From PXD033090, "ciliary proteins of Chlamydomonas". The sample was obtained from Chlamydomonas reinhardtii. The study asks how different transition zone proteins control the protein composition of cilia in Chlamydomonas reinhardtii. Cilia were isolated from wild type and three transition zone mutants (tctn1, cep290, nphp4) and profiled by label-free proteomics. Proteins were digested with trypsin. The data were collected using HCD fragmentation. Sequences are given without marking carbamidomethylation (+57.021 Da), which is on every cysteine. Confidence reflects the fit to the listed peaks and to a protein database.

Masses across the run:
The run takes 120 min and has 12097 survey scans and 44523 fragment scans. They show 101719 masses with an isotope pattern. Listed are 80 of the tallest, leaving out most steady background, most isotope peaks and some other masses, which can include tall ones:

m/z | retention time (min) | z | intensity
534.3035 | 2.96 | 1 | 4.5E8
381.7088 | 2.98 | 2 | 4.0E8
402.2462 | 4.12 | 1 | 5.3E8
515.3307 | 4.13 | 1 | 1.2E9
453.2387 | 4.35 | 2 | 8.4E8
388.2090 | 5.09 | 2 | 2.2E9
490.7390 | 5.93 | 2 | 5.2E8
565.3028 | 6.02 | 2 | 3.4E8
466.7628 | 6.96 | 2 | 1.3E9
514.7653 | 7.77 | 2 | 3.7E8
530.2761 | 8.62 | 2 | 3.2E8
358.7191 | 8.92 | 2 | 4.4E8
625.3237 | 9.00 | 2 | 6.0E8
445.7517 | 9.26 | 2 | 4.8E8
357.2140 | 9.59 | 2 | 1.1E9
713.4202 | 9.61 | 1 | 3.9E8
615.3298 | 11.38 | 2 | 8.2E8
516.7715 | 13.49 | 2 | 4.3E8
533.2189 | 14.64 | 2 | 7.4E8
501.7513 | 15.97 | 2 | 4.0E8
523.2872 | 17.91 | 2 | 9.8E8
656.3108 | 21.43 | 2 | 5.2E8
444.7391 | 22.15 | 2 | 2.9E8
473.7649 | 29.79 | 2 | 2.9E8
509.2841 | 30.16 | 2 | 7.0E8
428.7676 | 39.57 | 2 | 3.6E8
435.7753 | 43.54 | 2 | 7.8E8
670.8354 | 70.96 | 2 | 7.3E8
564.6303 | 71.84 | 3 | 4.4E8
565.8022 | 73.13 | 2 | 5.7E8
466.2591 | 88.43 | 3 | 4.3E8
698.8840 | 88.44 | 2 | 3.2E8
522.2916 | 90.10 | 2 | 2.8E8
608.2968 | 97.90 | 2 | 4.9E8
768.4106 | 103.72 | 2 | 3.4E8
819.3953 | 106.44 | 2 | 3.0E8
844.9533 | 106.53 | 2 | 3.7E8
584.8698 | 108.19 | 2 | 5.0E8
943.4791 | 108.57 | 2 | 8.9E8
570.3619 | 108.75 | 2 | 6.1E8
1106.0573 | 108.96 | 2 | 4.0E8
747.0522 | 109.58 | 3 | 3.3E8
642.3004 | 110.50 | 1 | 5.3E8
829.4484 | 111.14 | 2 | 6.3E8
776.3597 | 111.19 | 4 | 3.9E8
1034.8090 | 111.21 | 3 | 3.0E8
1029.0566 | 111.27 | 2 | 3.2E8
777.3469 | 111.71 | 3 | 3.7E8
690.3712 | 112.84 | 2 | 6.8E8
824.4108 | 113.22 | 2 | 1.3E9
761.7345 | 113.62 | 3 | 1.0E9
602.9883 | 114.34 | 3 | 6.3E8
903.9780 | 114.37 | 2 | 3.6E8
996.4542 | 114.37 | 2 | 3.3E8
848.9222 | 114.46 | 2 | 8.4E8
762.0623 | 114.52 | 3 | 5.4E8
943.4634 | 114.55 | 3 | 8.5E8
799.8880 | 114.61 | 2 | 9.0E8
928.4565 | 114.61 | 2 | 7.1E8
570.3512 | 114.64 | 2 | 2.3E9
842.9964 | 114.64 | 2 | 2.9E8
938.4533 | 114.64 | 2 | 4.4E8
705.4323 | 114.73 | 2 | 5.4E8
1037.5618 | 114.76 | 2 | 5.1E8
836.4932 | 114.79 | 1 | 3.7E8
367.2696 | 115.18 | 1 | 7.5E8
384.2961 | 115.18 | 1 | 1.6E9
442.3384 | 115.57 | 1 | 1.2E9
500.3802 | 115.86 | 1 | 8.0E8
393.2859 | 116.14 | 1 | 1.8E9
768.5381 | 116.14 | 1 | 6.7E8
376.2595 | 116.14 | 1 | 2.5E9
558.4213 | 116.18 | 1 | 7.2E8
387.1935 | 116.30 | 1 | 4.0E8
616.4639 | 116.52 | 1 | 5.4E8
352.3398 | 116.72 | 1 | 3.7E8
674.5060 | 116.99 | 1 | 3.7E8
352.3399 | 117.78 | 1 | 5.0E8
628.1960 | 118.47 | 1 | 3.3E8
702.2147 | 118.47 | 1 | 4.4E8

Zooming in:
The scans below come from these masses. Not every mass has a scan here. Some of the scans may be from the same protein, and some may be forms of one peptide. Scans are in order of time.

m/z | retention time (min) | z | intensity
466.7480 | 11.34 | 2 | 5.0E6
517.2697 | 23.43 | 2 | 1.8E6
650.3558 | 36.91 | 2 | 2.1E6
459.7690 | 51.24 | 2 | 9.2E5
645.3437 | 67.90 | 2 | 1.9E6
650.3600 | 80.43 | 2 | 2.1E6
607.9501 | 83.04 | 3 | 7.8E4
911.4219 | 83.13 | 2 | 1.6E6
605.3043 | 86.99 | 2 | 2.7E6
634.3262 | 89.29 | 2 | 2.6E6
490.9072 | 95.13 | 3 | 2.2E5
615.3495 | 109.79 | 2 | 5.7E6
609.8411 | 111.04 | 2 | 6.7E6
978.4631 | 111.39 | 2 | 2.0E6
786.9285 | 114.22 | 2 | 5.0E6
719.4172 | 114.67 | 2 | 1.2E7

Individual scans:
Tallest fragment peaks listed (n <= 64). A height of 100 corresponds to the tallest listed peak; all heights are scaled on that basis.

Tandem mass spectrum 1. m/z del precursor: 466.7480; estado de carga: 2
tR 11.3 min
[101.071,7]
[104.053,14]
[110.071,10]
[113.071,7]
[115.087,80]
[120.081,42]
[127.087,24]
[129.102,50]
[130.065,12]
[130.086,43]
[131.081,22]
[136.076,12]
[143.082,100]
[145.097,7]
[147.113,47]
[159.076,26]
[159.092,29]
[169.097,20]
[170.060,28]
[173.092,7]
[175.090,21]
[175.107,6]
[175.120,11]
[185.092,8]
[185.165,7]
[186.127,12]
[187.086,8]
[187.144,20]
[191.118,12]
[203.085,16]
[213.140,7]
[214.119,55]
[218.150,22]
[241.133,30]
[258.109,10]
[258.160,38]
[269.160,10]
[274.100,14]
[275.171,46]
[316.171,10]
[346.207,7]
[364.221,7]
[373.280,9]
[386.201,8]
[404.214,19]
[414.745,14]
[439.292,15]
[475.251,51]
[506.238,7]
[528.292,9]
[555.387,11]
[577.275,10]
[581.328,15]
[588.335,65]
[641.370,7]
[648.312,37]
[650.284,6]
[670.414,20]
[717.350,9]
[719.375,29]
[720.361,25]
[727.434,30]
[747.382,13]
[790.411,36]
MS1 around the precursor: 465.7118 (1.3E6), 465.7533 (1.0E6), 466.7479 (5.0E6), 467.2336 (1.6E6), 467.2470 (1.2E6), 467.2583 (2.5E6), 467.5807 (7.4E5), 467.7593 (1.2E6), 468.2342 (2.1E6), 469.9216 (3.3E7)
Suggested sequence: AAAMIAEGAK (near certain)
Protein: AAA+ ATPase domain-containing protein (CHLRE_16g685450v5, A0A2K3CUR8)
Annotated peaks: 104.053 (M immonium), 115.087 (a2), 129.102 (y1-H2O), 130.086 (y1-NH3), 143.082 (b2), 147.113 (y1), 175.090 (int AM-CO), 203.085 (int AM), 214.119 (b3), 218.150 (y2), 258.109 (int AEG), 275.171 (y3), 316.171 (int AMI), 386.201 (y4-H2O), 404.214 (y4), 475.251 (y5), 588.335 (y6), 719.375 (y7), 790.411 (y8)
Probable co-eluting peptide: WVAACAGAK, 2+, precursor 467.23. Ions: 346.207 (y4), 506.238 (y5), 577.275 (y6), 648.312 (y7), 747.382 (y8)

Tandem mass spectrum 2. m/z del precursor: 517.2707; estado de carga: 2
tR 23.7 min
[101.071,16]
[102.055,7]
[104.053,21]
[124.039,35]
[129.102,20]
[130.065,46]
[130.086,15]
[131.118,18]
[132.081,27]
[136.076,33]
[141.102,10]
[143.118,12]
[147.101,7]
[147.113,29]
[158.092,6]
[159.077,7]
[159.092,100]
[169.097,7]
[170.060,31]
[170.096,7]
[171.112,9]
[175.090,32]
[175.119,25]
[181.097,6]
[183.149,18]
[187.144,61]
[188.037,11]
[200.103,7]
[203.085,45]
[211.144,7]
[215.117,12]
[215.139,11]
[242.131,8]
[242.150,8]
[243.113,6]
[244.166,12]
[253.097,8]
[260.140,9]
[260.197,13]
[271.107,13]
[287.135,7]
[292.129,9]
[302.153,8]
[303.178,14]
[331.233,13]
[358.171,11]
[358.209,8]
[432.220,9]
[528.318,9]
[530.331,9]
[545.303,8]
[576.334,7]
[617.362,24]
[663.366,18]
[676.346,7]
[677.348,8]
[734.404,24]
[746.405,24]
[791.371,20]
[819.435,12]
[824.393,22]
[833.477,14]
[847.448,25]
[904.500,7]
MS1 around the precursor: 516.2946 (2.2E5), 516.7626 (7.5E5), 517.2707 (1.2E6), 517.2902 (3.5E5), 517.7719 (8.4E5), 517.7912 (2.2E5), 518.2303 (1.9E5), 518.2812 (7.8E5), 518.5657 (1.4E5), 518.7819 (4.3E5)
Suggested sequence: WTESAQALK (near certain)
Protein: AAA+ ATPase domain-containing protein (CHLRE_16g685450v5, A0A2K3CUR8)
Annotated peaks: 101.071 (Q immonium), 102.055 (E immonium), 129.102 (y1-H2O), 130.086 (y1-NH3), 147.113 (y1), 159.092 (W immonium), 260.140 (a2), 260.197 (y2), 287.135 (int SAQ), 331.233 (y3), 358.171 (int SAQA), 530.331 (y5), 617.362 (y6), 746.405 (y7), 847.448 (y8)

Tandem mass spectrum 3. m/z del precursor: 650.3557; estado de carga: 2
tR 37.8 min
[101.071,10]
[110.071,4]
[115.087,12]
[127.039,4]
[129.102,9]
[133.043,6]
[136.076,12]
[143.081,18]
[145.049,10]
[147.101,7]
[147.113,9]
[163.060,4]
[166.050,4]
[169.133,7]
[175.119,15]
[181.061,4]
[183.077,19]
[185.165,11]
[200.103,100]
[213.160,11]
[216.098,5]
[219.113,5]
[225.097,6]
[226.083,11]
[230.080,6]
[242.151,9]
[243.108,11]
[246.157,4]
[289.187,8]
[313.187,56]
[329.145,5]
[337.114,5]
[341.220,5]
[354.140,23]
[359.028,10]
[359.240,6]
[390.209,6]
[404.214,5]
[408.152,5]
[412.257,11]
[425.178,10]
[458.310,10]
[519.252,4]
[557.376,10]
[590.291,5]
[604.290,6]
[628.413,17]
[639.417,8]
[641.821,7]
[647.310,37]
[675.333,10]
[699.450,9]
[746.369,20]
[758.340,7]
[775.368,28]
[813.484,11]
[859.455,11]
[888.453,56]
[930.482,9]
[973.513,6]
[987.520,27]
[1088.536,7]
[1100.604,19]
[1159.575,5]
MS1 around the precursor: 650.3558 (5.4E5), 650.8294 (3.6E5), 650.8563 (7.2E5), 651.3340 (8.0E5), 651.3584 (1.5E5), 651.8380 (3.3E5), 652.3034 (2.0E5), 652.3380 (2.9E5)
Suggested sequence: AQLVLQGAENTR (near certain)
Protein: AAA+ ATPase domain-containing protein (CHLRE_16g685450v5, A0A2K3CUR8)
Annotated peaks: 101.071 (Q immonium), 175.119 (y1), 183.077 (b2-NH3), 185.165 (int LV-CO), 200.103 (b2), 213.160 (int LV), 216.098 (int NT), 242.151 (int QL), 313.187 (b3), 341.220 (int QLV), 390.209 (y3), 412.257 (b4), 519.252 (y4), 590.291 (y5), 647.310 (y6), 758.340 (y7-NH3), 775.368 (y7), 888.453 (y8), 987.520 (y9), 1100.604 (y10)

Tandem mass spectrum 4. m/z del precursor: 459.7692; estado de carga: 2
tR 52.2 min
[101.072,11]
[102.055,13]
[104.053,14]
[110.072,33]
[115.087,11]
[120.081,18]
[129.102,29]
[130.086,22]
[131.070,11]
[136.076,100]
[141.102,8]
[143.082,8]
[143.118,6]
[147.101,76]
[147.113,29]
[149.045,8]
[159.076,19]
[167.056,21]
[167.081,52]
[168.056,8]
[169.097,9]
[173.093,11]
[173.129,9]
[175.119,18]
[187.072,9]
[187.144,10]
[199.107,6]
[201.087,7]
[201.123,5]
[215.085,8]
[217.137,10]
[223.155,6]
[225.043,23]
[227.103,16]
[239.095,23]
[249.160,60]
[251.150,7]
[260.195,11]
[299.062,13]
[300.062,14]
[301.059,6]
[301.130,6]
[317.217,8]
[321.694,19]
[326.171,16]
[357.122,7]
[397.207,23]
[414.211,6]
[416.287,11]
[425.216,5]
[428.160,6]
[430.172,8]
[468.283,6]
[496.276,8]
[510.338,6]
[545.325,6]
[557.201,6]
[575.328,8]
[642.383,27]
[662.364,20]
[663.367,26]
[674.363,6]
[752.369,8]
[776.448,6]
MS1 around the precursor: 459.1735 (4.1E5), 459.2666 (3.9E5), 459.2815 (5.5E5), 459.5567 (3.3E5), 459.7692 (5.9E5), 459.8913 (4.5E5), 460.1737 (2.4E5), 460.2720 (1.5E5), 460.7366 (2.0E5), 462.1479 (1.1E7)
Suggested sequence: YLPEVAVK (very likely)
Protein: AAA+ ATPase domain-containing protein (CHLRE_16g685450v5, A0A2K3CUR8)
Annotated peaks: 102.055 (E immonium), 129.102 (y1-H2O), 130.086 (y1-NH3), 136.076 (Y immonium), 147.113 (y1), 249.160 (a2), 317.217 (y3), 321.694 (y6²⁺), 326.171 (int PEV), 397.207 (int PEVA), 416.287 (y4), 496.276 (int PEVAV), 545.325 (y5), 642.383 (y6)

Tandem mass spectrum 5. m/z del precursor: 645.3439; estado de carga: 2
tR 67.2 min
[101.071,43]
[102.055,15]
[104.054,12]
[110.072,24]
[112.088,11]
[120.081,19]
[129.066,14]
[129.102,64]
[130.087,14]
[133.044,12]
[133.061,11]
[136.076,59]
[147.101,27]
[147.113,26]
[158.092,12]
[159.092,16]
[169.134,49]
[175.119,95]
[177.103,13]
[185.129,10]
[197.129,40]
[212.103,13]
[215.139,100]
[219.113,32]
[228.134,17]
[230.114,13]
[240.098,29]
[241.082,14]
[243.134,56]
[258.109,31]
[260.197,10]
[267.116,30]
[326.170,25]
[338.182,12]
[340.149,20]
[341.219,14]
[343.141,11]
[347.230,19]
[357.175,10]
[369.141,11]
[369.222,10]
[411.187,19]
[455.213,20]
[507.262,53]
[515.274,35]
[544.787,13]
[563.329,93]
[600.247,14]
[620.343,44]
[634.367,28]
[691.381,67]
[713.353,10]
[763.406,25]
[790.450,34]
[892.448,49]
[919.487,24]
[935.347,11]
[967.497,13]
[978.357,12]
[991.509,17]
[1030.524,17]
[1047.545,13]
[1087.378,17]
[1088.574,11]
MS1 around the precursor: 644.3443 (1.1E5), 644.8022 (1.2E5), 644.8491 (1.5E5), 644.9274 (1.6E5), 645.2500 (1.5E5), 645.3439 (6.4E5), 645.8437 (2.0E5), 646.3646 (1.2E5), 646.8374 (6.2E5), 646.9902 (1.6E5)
Suggested sequence: LEQEVALCSIK (near certain)
Protein: AAA+ ATPase domain-containing protein (CHLRE_16g685450v5, A0A2K3CUR8)
Annotated peaks: 101.071 (Q immonium), 102.055 (E immonium), 129.102 (y1-H2O), 130.087 (y1-NH3), 133.044 (C(cam) immonium), 147.113 (y1), 215.139 (a2), 243.134 (b2), 260.197 (y2), 347.230 (y3), 357.175 (int QEV), 507.262 (y4), 515.274 (y9-H2O²⁺), 620.343 (y5), 691.381 (y6), 790.450 (y7), 919.487 (y8), 1030.524 (y9-NH3), 1047.545 (y9)

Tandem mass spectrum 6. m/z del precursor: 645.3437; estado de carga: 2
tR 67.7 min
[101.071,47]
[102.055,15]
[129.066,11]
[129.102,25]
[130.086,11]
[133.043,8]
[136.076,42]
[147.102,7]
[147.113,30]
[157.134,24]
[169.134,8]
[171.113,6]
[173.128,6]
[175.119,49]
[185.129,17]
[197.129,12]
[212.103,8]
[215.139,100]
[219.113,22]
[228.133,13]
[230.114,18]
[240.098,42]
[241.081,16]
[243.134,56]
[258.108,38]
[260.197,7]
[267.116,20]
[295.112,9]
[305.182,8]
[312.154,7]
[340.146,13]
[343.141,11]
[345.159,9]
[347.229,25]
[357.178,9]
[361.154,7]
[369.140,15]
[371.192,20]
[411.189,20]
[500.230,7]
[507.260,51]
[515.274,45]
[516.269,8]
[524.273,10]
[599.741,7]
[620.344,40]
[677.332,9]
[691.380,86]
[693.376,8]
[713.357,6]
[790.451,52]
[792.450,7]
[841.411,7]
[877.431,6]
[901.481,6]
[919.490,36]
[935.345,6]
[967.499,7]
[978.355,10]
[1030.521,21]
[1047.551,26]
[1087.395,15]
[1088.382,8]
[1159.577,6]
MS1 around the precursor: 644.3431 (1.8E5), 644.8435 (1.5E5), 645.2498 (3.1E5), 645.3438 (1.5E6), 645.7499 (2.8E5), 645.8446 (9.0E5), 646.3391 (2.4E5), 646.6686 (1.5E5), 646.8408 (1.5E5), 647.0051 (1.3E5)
The same precursor as scan 5. Shared peaks include that scan's y2, y3, y4, y5, y6, y7, y8 and y9.
Suggested sequence: LEQEVALCSIK (near certain)
Protein: AAA+ ATPase domain-containing protein (CHLRE_16g685450v5, A0A2K3CUR8)
Annotated peaks: 101.071 (Q immonium), 102.055 (E immonium), 129.102 (y1-H2O), 130.086 (y1-NH3), 133.043 (C(cam) immonium), 147.113 (y1), 157.134 (int AL-CO), 171.113 (int VA), 185.129 (int AL), 215.139 (a2), 230.114 (int EQ-CO), 240.098 (int EQ-H2O), 243.134 (b2), 258.108 (int EQ), 260.197 (y2), 343.141 (int LCS-H2O), 345.159 (int ALC), 347.229 (y3), 357.178 (int QEV), 361.154 (int LCS), 371.192 (b3), 500.230 (b4), 507.260 (y4), 515.274 (y9-H2O²⁺), 620.344 (y5), 691.380 (y6), 790.451 (y7), 901.481 (y8-H2O), 919.490 (y8), 1030.521 (y9-NH3), 1047.551 (y9), 1159.577 (y10-NH3)

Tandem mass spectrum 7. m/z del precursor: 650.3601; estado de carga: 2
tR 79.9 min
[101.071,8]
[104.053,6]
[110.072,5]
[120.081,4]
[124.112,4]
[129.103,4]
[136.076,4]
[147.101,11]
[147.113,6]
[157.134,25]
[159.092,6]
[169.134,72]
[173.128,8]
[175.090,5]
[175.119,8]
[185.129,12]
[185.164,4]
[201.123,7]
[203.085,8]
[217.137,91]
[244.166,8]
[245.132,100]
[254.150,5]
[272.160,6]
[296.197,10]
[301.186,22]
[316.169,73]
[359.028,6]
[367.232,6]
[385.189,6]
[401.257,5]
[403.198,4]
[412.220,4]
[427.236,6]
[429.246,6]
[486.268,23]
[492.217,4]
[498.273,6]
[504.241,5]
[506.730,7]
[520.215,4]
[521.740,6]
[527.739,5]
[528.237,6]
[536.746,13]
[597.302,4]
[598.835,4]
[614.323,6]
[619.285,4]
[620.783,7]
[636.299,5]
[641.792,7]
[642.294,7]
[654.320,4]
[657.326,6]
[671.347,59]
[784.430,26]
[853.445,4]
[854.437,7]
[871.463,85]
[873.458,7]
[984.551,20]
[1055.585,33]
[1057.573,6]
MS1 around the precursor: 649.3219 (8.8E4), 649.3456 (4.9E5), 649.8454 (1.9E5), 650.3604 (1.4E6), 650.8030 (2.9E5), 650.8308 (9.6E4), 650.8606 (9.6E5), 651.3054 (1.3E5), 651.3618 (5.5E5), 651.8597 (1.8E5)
Suggested sequence: LMAISLGQGQGPK (near certain)
Protein: AAA+ ATPase domain-containing protein (CHLRE_16g685450v5, A0A2K3CUR8)
Annotated peaks: 101.071 (Q immonium), 104.053 (M immonium), 129.103 (y1-H2O), 147.113 (y1), 157.134 (int AI-CO), 173.128 (int IS-CO), 175.090 (int MA-CO), 185.129 (int AI), 201.123 (int IS), 203.085 (int MA), 217.137 (a2), 244.166 (y2), 245.132 (b2), 254.150 (int AIS-H2O), 272.160 (int AIS), 301.186 (y3), 316.169 (b3), 403.198 (int MAIS), 412.220 (y4-NH3), 486.268 (y5), 498.273 (b5-H2O), 597.302 (y6-NH3), 614.323 (y6), 654.320 (y7-NH3), 671.347 (y7), 784.430 (y8), 854.437 (b9-NH3), 871.463 (b9), 984.551 (y10), 1055.585 (y11)

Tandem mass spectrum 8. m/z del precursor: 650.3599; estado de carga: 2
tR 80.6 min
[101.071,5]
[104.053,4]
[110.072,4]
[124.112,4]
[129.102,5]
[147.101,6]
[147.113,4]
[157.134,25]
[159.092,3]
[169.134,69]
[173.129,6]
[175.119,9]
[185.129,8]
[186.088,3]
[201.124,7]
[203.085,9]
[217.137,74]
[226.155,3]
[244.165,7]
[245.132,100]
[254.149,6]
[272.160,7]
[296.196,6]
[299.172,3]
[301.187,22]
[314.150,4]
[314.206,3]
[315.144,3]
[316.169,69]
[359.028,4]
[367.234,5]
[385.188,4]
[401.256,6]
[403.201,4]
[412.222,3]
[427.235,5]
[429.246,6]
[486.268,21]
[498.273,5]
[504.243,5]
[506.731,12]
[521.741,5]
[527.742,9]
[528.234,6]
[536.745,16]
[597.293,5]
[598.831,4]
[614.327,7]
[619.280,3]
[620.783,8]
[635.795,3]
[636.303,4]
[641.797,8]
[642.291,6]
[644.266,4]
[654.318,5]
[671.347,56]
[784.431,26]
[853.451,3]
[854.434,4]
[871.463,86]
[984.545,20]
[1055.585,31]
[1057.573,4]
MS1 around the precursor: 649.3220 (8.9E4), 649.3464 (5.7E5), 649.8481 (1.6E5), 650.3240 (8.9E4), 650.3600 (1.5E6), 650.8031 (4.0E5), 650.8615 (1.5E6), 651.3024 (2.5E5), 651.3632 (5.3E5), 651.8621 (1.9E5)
The same precursor as scan 7. Shared peaks include scan 7's y2, y3, y5, y6, y7, y8, y10 and y11.
Suggested sequence: LMAISLGQGQGPK (near certain)
Protein: AAA+ ATPase domain-containing protein (CHLRE_16g685450v5, A0A2K3CUR8)
Annotated peaks: 101.071 (Q immonium), 104.053 (M immonium), 129.102 (y1-H2O), 147.113 (y1), 157.134 (int AI-CO), 173.129 (int IS-CO), 185.129 (int AI), 186.088 (int GQ), 201.124 (int IS), 203.085 (int MA), 217.137 (a2), 226.155 (y2-H2O), 244.165 (y2), 245.132 (b2), 254.149 (int AIS-H2O), 272.160 (int AIS), 296.196 (int ISL-H2O), 299.172 (int LGQ), 301.187 (y3), 314.206 (int ISL), 316.169 (b3), 403.201 (int MAIS), 412.222 (y4-NH3), 486.268 (y5), 498.273 (b5-H2O), 597.293 (y6-NH3), 614.327 (y6), 654.318 (y7-NH3), 671.347 (y7), 784.431 (y8), 871.463 (b9), 984.545 (y10), 1055.585 (y11)

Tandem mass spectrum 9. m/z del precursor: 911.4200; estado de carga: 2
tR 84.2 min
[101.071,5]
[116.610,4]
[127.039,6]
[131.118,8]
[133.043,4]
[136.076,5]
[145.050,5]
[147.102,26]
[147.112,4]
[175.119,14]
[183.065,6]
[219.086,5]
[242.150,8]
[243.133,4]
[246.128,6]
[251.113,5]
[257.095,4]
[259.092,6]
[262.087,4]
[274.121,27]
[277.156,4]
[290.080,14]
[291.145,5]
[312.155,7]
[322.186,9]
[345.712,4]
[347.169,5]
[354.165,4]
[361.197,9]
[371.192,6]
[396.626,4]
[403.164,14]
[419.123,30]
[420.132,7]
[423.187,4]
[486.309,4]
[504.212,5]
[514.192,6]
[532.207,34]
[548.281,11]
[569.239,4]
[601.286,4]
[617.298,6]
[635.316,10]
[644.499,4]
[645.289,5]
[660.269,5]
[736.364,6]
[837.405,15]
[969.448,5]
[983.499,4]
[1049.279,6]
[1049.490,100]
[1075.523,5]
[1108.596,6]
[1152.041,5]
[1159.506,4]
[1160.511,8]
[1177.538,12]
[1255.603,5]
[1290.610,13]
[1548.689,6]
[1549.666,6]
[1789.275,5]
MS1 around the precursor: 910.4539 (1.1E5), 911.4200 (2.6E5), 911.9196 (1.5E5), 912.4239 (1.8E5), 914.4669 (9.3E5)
Suggested sequence: ICEELQPDTTSPEFR (near certain)
Protein: AAA+ ATPase domain-containing protein (CHLRE_16g685450v5, A0A2K3CUR8)
Annotated peaks: 101.071 (Q immonium), 133.043 (C(cam) immonium), 175.119 (y1), 242.150 (int LQ), 243.133 (int EL), 246.128 (a2), 259.092 (int EE), 262.087 (int CE-CO), 274.121 (b2), 290.080 (int CE), 322.186 (y2), 371.192 (int ELQ), 403.164 (b3), 419.123 (int CEE), 504.212 (a4), 514.192 (b4-H2O), 532.207 (b4), 548.281 (y4), 617.298 (y5-H2O), 635.316 (y5), 645.289 (b5), 736.364 (y6), 837.405 (y7), 1049.490 (y9), 1160.511 (y10-NH3), 1177.538 (y10), 1290.610 (y11), 1548.689 (y13)

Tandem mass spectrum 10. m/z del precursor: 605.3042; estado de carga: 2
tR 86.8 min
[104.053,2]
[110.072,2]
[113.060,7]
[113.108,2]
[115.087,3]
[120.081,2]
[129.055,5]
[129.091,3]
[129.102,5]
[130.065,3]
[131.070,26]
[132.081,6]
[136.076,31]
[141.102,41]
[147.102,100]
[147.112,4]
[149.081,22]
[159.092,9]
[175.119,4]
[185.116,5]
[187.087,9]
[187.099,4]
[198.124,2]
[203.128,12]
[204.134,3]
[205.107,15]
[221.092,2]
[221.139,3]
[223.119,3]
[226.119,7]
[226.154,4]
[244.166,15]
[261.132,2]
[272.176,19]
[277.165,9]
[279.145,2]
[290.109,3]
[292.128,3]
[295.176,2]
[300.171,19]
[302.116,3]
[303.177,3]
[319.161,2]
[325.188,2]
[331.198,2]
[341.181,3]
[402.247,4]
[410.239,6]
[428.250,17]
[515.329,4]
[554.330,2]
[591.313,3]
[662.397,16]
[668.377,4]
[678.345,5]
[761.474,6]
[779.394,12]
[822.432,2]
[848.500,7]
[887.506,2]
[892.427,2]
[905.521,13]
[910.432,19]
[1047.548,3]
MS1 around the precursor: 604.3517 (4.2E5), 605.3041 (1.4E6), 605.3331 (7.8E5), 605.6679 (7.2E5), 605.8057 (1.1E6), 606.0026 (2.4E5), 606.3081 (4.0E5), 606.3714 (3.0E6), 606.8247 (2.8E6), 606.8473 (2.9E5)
Suggested sequence: LWMTSYPSPK (near certain)
Protein: AAA+ ATPase domain-containing protein (CHLRE_16g685450v5, A0A2K3CUR8)
Annotated peaks: 104.053 (M immonium), 129.102 (y1-H2O), 136.076 (Y immonium), 147.112 (y1), 159.092 (W immonium), 226.154 (y2-H2O), 244.166 (y2), 272.176 (a2), 300.171 (b2), 331.198 (y3), 410.239 (y4-H2O), 428.250 (y4), 591.313 (y5), 678.345 (y6), 779.394 (y7), 892.427 (y8-H2O), 910.432 (y8)

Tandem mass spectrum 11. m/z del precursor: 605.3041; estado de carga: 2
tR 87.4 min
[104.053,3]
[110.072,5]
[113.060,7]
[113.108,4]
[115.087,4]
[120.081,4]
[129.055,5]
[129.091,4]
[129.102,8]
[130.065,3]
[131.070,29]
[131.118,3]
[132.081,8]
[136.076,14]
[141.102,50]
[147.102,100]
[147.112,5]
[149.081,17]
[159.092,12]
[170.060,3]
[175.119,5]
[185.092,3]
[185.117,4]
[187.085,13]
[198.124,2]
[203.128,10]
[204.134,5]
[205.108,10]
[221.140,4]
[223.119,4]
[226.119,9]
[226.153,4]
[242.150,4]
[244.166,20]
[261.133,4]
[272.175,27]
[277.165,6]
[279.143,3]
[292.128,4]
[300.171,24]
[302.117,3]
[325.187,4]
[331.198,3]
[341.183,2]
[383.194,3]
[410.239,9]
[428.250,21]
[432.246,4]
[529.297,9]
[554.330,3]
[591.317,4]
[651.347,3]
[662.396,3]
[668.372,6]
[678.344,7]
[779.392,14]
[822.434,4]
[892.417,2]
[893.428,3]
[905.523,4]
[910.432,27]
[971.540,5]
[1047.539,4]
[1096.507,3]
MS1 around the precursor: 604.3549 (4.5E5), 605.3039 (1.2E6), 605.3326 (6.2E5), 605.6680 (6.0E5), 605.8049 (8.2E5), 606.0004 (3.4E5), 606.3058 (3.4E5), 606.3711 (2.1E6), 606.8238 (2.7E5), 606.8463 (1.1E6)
The same precursor as scan 10. Recurring here: that scan's y1, y2, y3, y4, y5, y6, y7 and y8.
Suggested sequence: LWMTSYPSPK (near certain)
Protein: AAA+ ATPase domain-containing protein (CHLRE_16g685450v5, A0A2K3CUR8)
Annotated peaks: 104.053 (M immonium), 129.102 (y1-H2O), 136.076 (Y immonium), 147.112 (y1), 159.092 (W immonium), 226.153 (y2-H2O), 244.166 (y2), 272.175 (a2), 300.171 (b2), 331.198 (y3), 410.239 (y4-H2O), 428.250 (y4), 591.317 (y5), 678.344 (y6), 779.392 (y7), 892.417 (y8-H2O), 893.428 (y8-H2O+i), 910.432 (y8), 1096.507 (y9)

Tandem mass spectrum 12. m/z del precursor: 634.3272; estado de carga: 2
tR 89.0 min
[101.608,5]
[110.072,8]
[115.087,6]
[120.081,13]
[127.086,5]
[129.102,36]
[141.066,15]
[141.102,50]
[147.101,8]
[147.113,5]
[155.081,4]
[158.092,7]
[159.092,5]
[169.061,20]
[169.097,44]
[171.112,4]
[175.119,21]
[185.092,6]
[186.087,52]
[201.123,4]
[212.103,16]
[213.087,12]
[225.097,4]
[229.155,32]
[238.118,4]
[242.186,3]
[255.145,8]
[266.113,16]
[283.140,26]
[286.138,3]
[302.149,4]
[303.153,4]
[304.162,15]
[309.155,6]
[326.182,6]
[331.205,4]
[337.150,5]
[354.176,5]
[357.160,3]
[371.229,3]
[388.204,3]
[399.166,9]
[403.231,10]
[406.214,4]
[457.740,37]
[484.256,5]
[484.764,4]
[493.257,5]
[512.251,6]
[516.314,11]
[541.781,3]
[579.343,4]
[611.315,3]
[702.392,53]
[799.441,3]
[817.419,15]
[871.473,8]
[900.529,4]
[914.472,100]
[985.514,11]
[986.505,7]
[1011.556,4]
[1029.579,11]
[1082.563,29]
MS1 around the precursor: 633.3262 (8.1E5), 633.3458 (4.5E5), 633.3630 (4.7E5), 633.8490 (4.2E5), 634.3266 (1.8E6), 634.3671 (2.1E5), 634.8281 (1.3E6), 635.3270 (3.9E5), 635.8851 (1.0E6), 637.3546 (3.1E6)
Suggested sequence: ANPAPDWLVER (near certain)
Protein: AAA+ ATPase domain-containing protein (CHLRE_16g685450v5, A0A2K3CUR8)
Annotated peaks: 141.102 (int PA-CO), 158.092 (a2), 159.092 (W immonium), 169.061 (b2-NH3), 169.097 (int PA), 175.119 (y1), 185.092 (int PD-CO), 186.087 (b2), 212.103 (int NP), 213.087 (int PD), 255.145 (a3), 266.113 (b3-NH3), 283.140 (b3), 304.162 (y2), 326.182 (a4), 337.150 (b4-NH3), 354.176 (b4), 399.166 (int PDW), 403.231 (y3), 457.740 (y7²⁺), 484.256 (y8-H2O²⁺), 493.257 (y8²⁺), 512.251 (int PDWL), 516.314 (y4), 541.781 (y9²⁺), 611.315 (int PDWLV), 702.392 (y5), 817.419 (y6), 914.472 (y7), 985.514 (y8), 1082.563 (y9)

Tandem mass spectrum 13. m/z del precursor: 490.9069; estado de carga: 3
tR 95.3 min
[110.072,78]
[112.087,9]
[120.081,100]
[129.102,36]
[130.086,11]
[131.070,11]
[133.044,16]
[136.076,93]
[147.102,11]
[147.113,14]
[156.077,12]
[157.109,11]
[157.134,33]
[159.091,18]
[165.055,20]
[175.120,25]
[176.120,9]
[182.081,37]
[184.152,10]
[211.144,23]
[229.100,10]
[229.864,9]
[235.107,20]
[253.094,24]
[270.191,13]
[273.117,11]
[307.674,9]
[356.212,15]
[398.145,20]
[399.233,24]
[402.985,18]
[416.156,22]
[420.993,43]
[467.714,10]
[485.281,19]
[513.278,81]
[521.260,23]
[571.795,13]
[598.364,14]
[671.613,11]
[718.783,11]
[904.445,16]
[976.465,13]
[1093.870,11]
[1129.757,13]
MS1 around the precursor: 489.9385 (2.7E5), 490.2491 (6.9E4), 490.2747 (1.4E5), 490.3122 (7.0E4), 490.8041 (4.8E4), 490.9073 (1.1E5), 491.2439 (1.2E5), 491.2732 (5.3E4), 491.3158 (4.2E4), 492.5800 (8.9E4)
Suggested sequence: RLENIYDHFTY (near certain)
Protein: AAA+ ATPase domain-containing protein (CHLRE_16g685450v5, A0A2K3CUR8)
Annotated peaks: 110.072 (H immonium), 112.087 (R-NH3 immonium), 120.081 (F immonium), 136.076 (Y immonium), 182.081 (y1), 253.094 (int DH), 270.191 (b2), 399.233 (b3), 416.156 (int YDH), 485.281 (a4), 513.278 (b4), 521.260 (b8²⁺), 904.445 (b7)

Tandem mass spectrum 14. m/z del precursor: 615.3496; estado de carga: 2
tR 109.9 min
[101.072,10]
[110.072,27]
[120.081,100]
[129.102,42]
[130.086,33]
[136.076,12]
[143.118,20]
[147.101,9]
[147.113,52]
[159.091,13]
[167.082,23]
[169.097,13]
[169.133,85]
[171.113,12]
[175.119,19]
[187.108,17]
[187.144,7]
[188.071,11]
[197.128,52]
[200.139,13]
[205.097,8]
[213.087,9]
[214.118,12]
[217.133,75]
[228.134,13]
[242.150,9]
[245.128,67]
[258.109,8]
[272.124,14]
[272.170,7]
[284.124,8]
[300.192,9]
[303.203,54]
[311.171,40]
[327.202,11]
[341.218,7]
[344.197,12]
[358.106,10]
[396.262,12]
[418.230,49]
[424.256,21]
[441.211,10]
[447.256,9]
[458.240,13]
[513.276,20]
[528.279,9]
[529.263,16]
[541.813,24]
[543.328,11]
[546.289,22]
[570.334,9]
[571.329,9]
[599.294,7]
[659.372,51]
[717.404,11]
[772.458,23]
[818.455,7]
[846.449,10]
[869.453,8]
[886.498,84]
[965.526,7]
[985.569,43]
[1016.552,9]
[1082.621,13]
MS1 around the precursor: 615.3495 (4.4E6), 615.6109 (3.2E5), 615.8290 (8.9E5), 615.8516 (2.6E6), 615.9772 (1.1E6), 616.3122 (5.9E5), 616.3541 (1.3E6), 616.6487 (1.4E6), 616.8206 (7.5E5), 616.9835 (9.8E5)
Suggested sequence: FPVNILQN(+0.98)GVK (near certain)
Protein: AAA+ ATPase domain-containing protein (CHLRE_16g685450v5, A0A2K3CUR8)
Annotated peaks: 101.072 (Q immonium), 120.081 (F immonium), 129.102 (y1-H2O), 130.086 (y1-NH3), 147.113 (y1), 169.133 (int PV-CO), 197.128 (int PV), 200.139 (int NI-CO), 214.118 (int VN), 217.133 (a2), 228.134 (int NI), 242.150 (int LQ), 245.128 (b2), 272.124 (int N(+0.98)GV), 303.203 (y3), 311.171 (int PVN), 327.202 (int VNI), 341.218 (int NIL), 344.197 (b3), 418.230 (y4), 424.256 (int PVNI), 441.211 (b4-NH3), 458.240 (b4), 529.263 (y5-NH3), 541.813 (y10²⁺), 543.328 (a5), 546.289 (y5), 571.329 (b5), 659.372 (y6), 772.458 (y7), 886.498 (y8), 985.569 (y9), 1082.621 (y10)

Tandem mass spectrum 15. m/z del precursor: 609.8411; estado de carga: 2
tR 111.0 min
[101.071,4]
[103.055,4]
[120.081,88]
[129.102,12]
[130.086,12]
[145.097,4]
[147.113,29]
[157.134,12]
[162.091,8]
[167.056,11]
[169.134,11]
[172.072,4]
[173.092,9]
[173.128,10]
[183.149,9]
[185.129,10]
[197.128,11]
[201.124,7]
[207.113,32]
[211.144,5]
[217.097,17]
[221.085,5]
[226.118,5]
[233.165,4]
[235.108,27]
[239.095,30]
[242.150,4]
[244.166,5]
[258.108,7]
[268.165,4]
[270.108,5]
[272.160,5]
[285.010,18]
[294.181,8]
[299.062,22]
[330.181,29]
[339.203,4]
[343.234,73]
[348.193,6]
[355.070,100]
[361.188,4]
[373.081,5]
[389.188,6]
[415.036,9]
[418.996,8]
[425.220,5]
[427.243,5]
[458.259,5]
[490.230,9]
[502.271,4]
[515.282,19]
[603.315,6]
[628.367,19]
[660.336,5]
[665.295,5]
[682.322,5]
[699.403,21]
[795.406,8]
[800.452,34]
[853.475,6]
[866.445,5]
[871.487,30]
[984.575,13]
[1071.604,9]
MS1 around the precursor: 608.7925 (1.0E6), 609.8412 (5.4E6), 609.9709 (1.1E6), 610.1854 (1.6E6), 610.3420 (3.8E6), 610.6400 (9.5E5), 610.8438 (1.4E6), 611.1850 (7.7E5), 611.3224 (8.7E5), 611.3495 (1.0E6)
Suggested sequence: FSLATALGDPVK (near certain)
Protein: AAA+ ATPase domain-containing protein (CHLRE_16g685450v5, A0A2K3CUR8)
Annotated peaks: 120.081 (F immonium), 129.102 (y1-H2O), 130.086 (y1-NH3), 145.097 (int AT-CO), 147.113 (y1), 157.134 (int LA-CO), 169.134 (int PV-CO), 173.092 (int AT), 173.128 (int SL-CO), 185.129 (int LA), 197.128 (int PV), 201.124 (int SL), 207.113 (a2), 217.097 (b2-H2O), 235.108 (b2), 242.150 (int ALG), 270.108 (int GDP), 272.160 (int SLA), 330.181 (b3-H2O), 343.234 (y3), 348.193 (b3), 427.243 (y9-H2O²⁺), 458.259 (y4), 502.271 (b5-H2O), 515.282 (y5), 628.367 (y6), 699.403 (y7), 800.452 (y8), 853.475 (y9-H2O), 871.487 (y9), 984.575 (y10), 1071.604 (y11)

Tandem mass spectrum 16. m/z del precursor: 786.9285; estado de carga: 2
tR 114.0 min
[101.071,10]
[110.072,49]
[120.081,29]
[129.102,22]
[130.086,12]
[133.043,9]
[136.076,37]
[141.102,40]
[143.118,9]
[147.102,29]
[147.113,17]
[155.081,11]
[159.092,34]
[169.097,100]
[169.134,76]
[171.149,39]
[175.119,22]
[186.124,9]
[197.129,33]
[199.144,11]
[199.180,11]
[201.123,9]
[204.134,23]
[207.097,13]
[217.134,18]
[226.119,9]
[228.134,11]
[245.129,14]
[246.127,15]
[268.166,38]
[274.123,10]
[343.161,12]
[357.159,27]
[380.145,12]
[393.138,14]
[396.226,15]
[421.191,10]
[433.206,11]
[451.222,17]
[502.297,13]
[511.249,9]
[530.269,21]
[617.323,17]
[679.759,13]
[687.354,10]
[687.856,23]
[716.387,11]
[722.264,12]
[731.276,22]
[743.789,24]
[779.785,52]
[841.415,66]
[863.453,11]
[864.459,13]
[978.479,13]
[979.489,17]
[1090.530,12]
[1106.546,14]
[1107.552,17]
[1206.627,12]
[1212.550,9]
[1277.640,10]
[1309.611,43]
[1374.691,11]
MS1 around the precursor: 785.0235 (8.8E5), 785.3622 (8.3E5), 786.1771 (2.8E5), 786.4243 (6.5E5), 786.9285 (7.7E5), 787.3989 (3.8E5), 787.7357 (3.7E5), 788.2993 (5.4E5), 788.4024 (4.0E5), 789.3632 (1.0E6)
Suggested sequence: VVPAVQDFVDANLGK with an M+1 precursor (near certain)
Protein: AAA+ ATPase domain-containing protein (CHLRE_16g685450v5, A0A2K3CUR8)
Annotated peaks: 101.071 (Q immonium), 120.081 (F immonium), 129.102 (y1-H2O), 130.086 (y1-NH3), 147.113 (y1), 171.149 (a2), 186.124 (y2-H2O), 199.144 (b2), 204.134 (y2), 502.297 (y5), 617.323 (y6), 687.354 (y13²⁺), 687.856 (y13²⁺+i), 716.387 (y7), 863.453 (y8), 864.459 (y8+i), 978.479 (y9), 979.489 (y9+i), 1106.546 (y10), 1107.552 (y10+i)

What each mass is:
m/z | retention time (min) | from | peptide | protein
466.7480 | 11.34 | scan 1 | AAAMIAEGAK | AAA+ ATPase domain-containing protein (A0A2K3CUR8)
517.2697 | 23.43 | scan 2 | WTESAQALK | AAA+ ATPase domain-containing protein (A0A2K3CUR8)
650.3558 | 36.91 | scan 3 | AQLVLQGAENTR | AAA+ ATPase domain-containing protein (A0A2K3CUR8)
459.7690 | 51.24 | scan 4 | YLPEVAVK | AAA+ ATPase domain-containing protein (A0A2K3CUR8)
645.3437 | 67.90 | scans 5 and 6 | LEQEVALCSIK | AAA+ ATPase domain-containing protein (A0A2K3CUR8)
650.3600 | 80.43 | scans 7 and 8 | LMAISLGQGQGPK | AAA+ ATPase domain-containing protein (A0A2K3CUR8)
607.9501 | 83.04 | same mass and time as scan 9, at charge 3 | ICEELQPDTTSPEFR | AAA+ ATPase domain-containing protein (A0A2K3CUR8)
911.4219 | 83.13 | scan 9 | ICEELQPDTTSPEFR | AAA+ ATPase domain-containing protein (A0A2K3CUR8)
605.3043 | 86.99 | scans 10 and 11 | LWMTSYPSPK | AAA+ ATPase domain-containing protein (A0A2K3CUR8)
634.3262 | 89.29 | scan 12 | ANPAPDWLVER | AAA+ ATPase domain-containing protein (A0A2K3CUR8)
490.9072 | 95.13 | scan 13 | RLENIYDHFTY | AAA+ ATPase domain-containing protein (A0A2K3CUR8)
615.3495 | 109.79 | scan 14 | FPVNILQN(+0.98)GVK | AAA+ ATPase domain-containing protein (A0A2K3CUR8)
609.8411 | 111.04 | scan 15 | FSLATALGDPVK | AAA+ ATPase domain-containing protein (A0A2K3CUR8)
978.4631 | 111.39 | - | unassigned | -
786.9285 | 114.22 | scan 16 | VVPAVQDFVDANLGK with an M+1 precursor | AAA+ ATPase domain-containing protein (A0A2K3CUR8)
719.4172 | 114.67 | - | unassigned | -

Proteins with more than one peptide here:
- Scans 1, 2, 3, 4, 5, 6, 7, 8, 9, 10, 11, 12, 13, 14, 15 and 16: 13 peptides of AAA+ ATPase domain-containing protein (CHLRE_16g685450v5, A0A2K3CUR8). These scans cover residues 3034-3044, 3062-3070, 3120-3131, 3263-3270, 3304-3315, 3427-3437, 3490-3500, 3566-3580, 3630-3652 and 3675-3710 of its 4209 residues.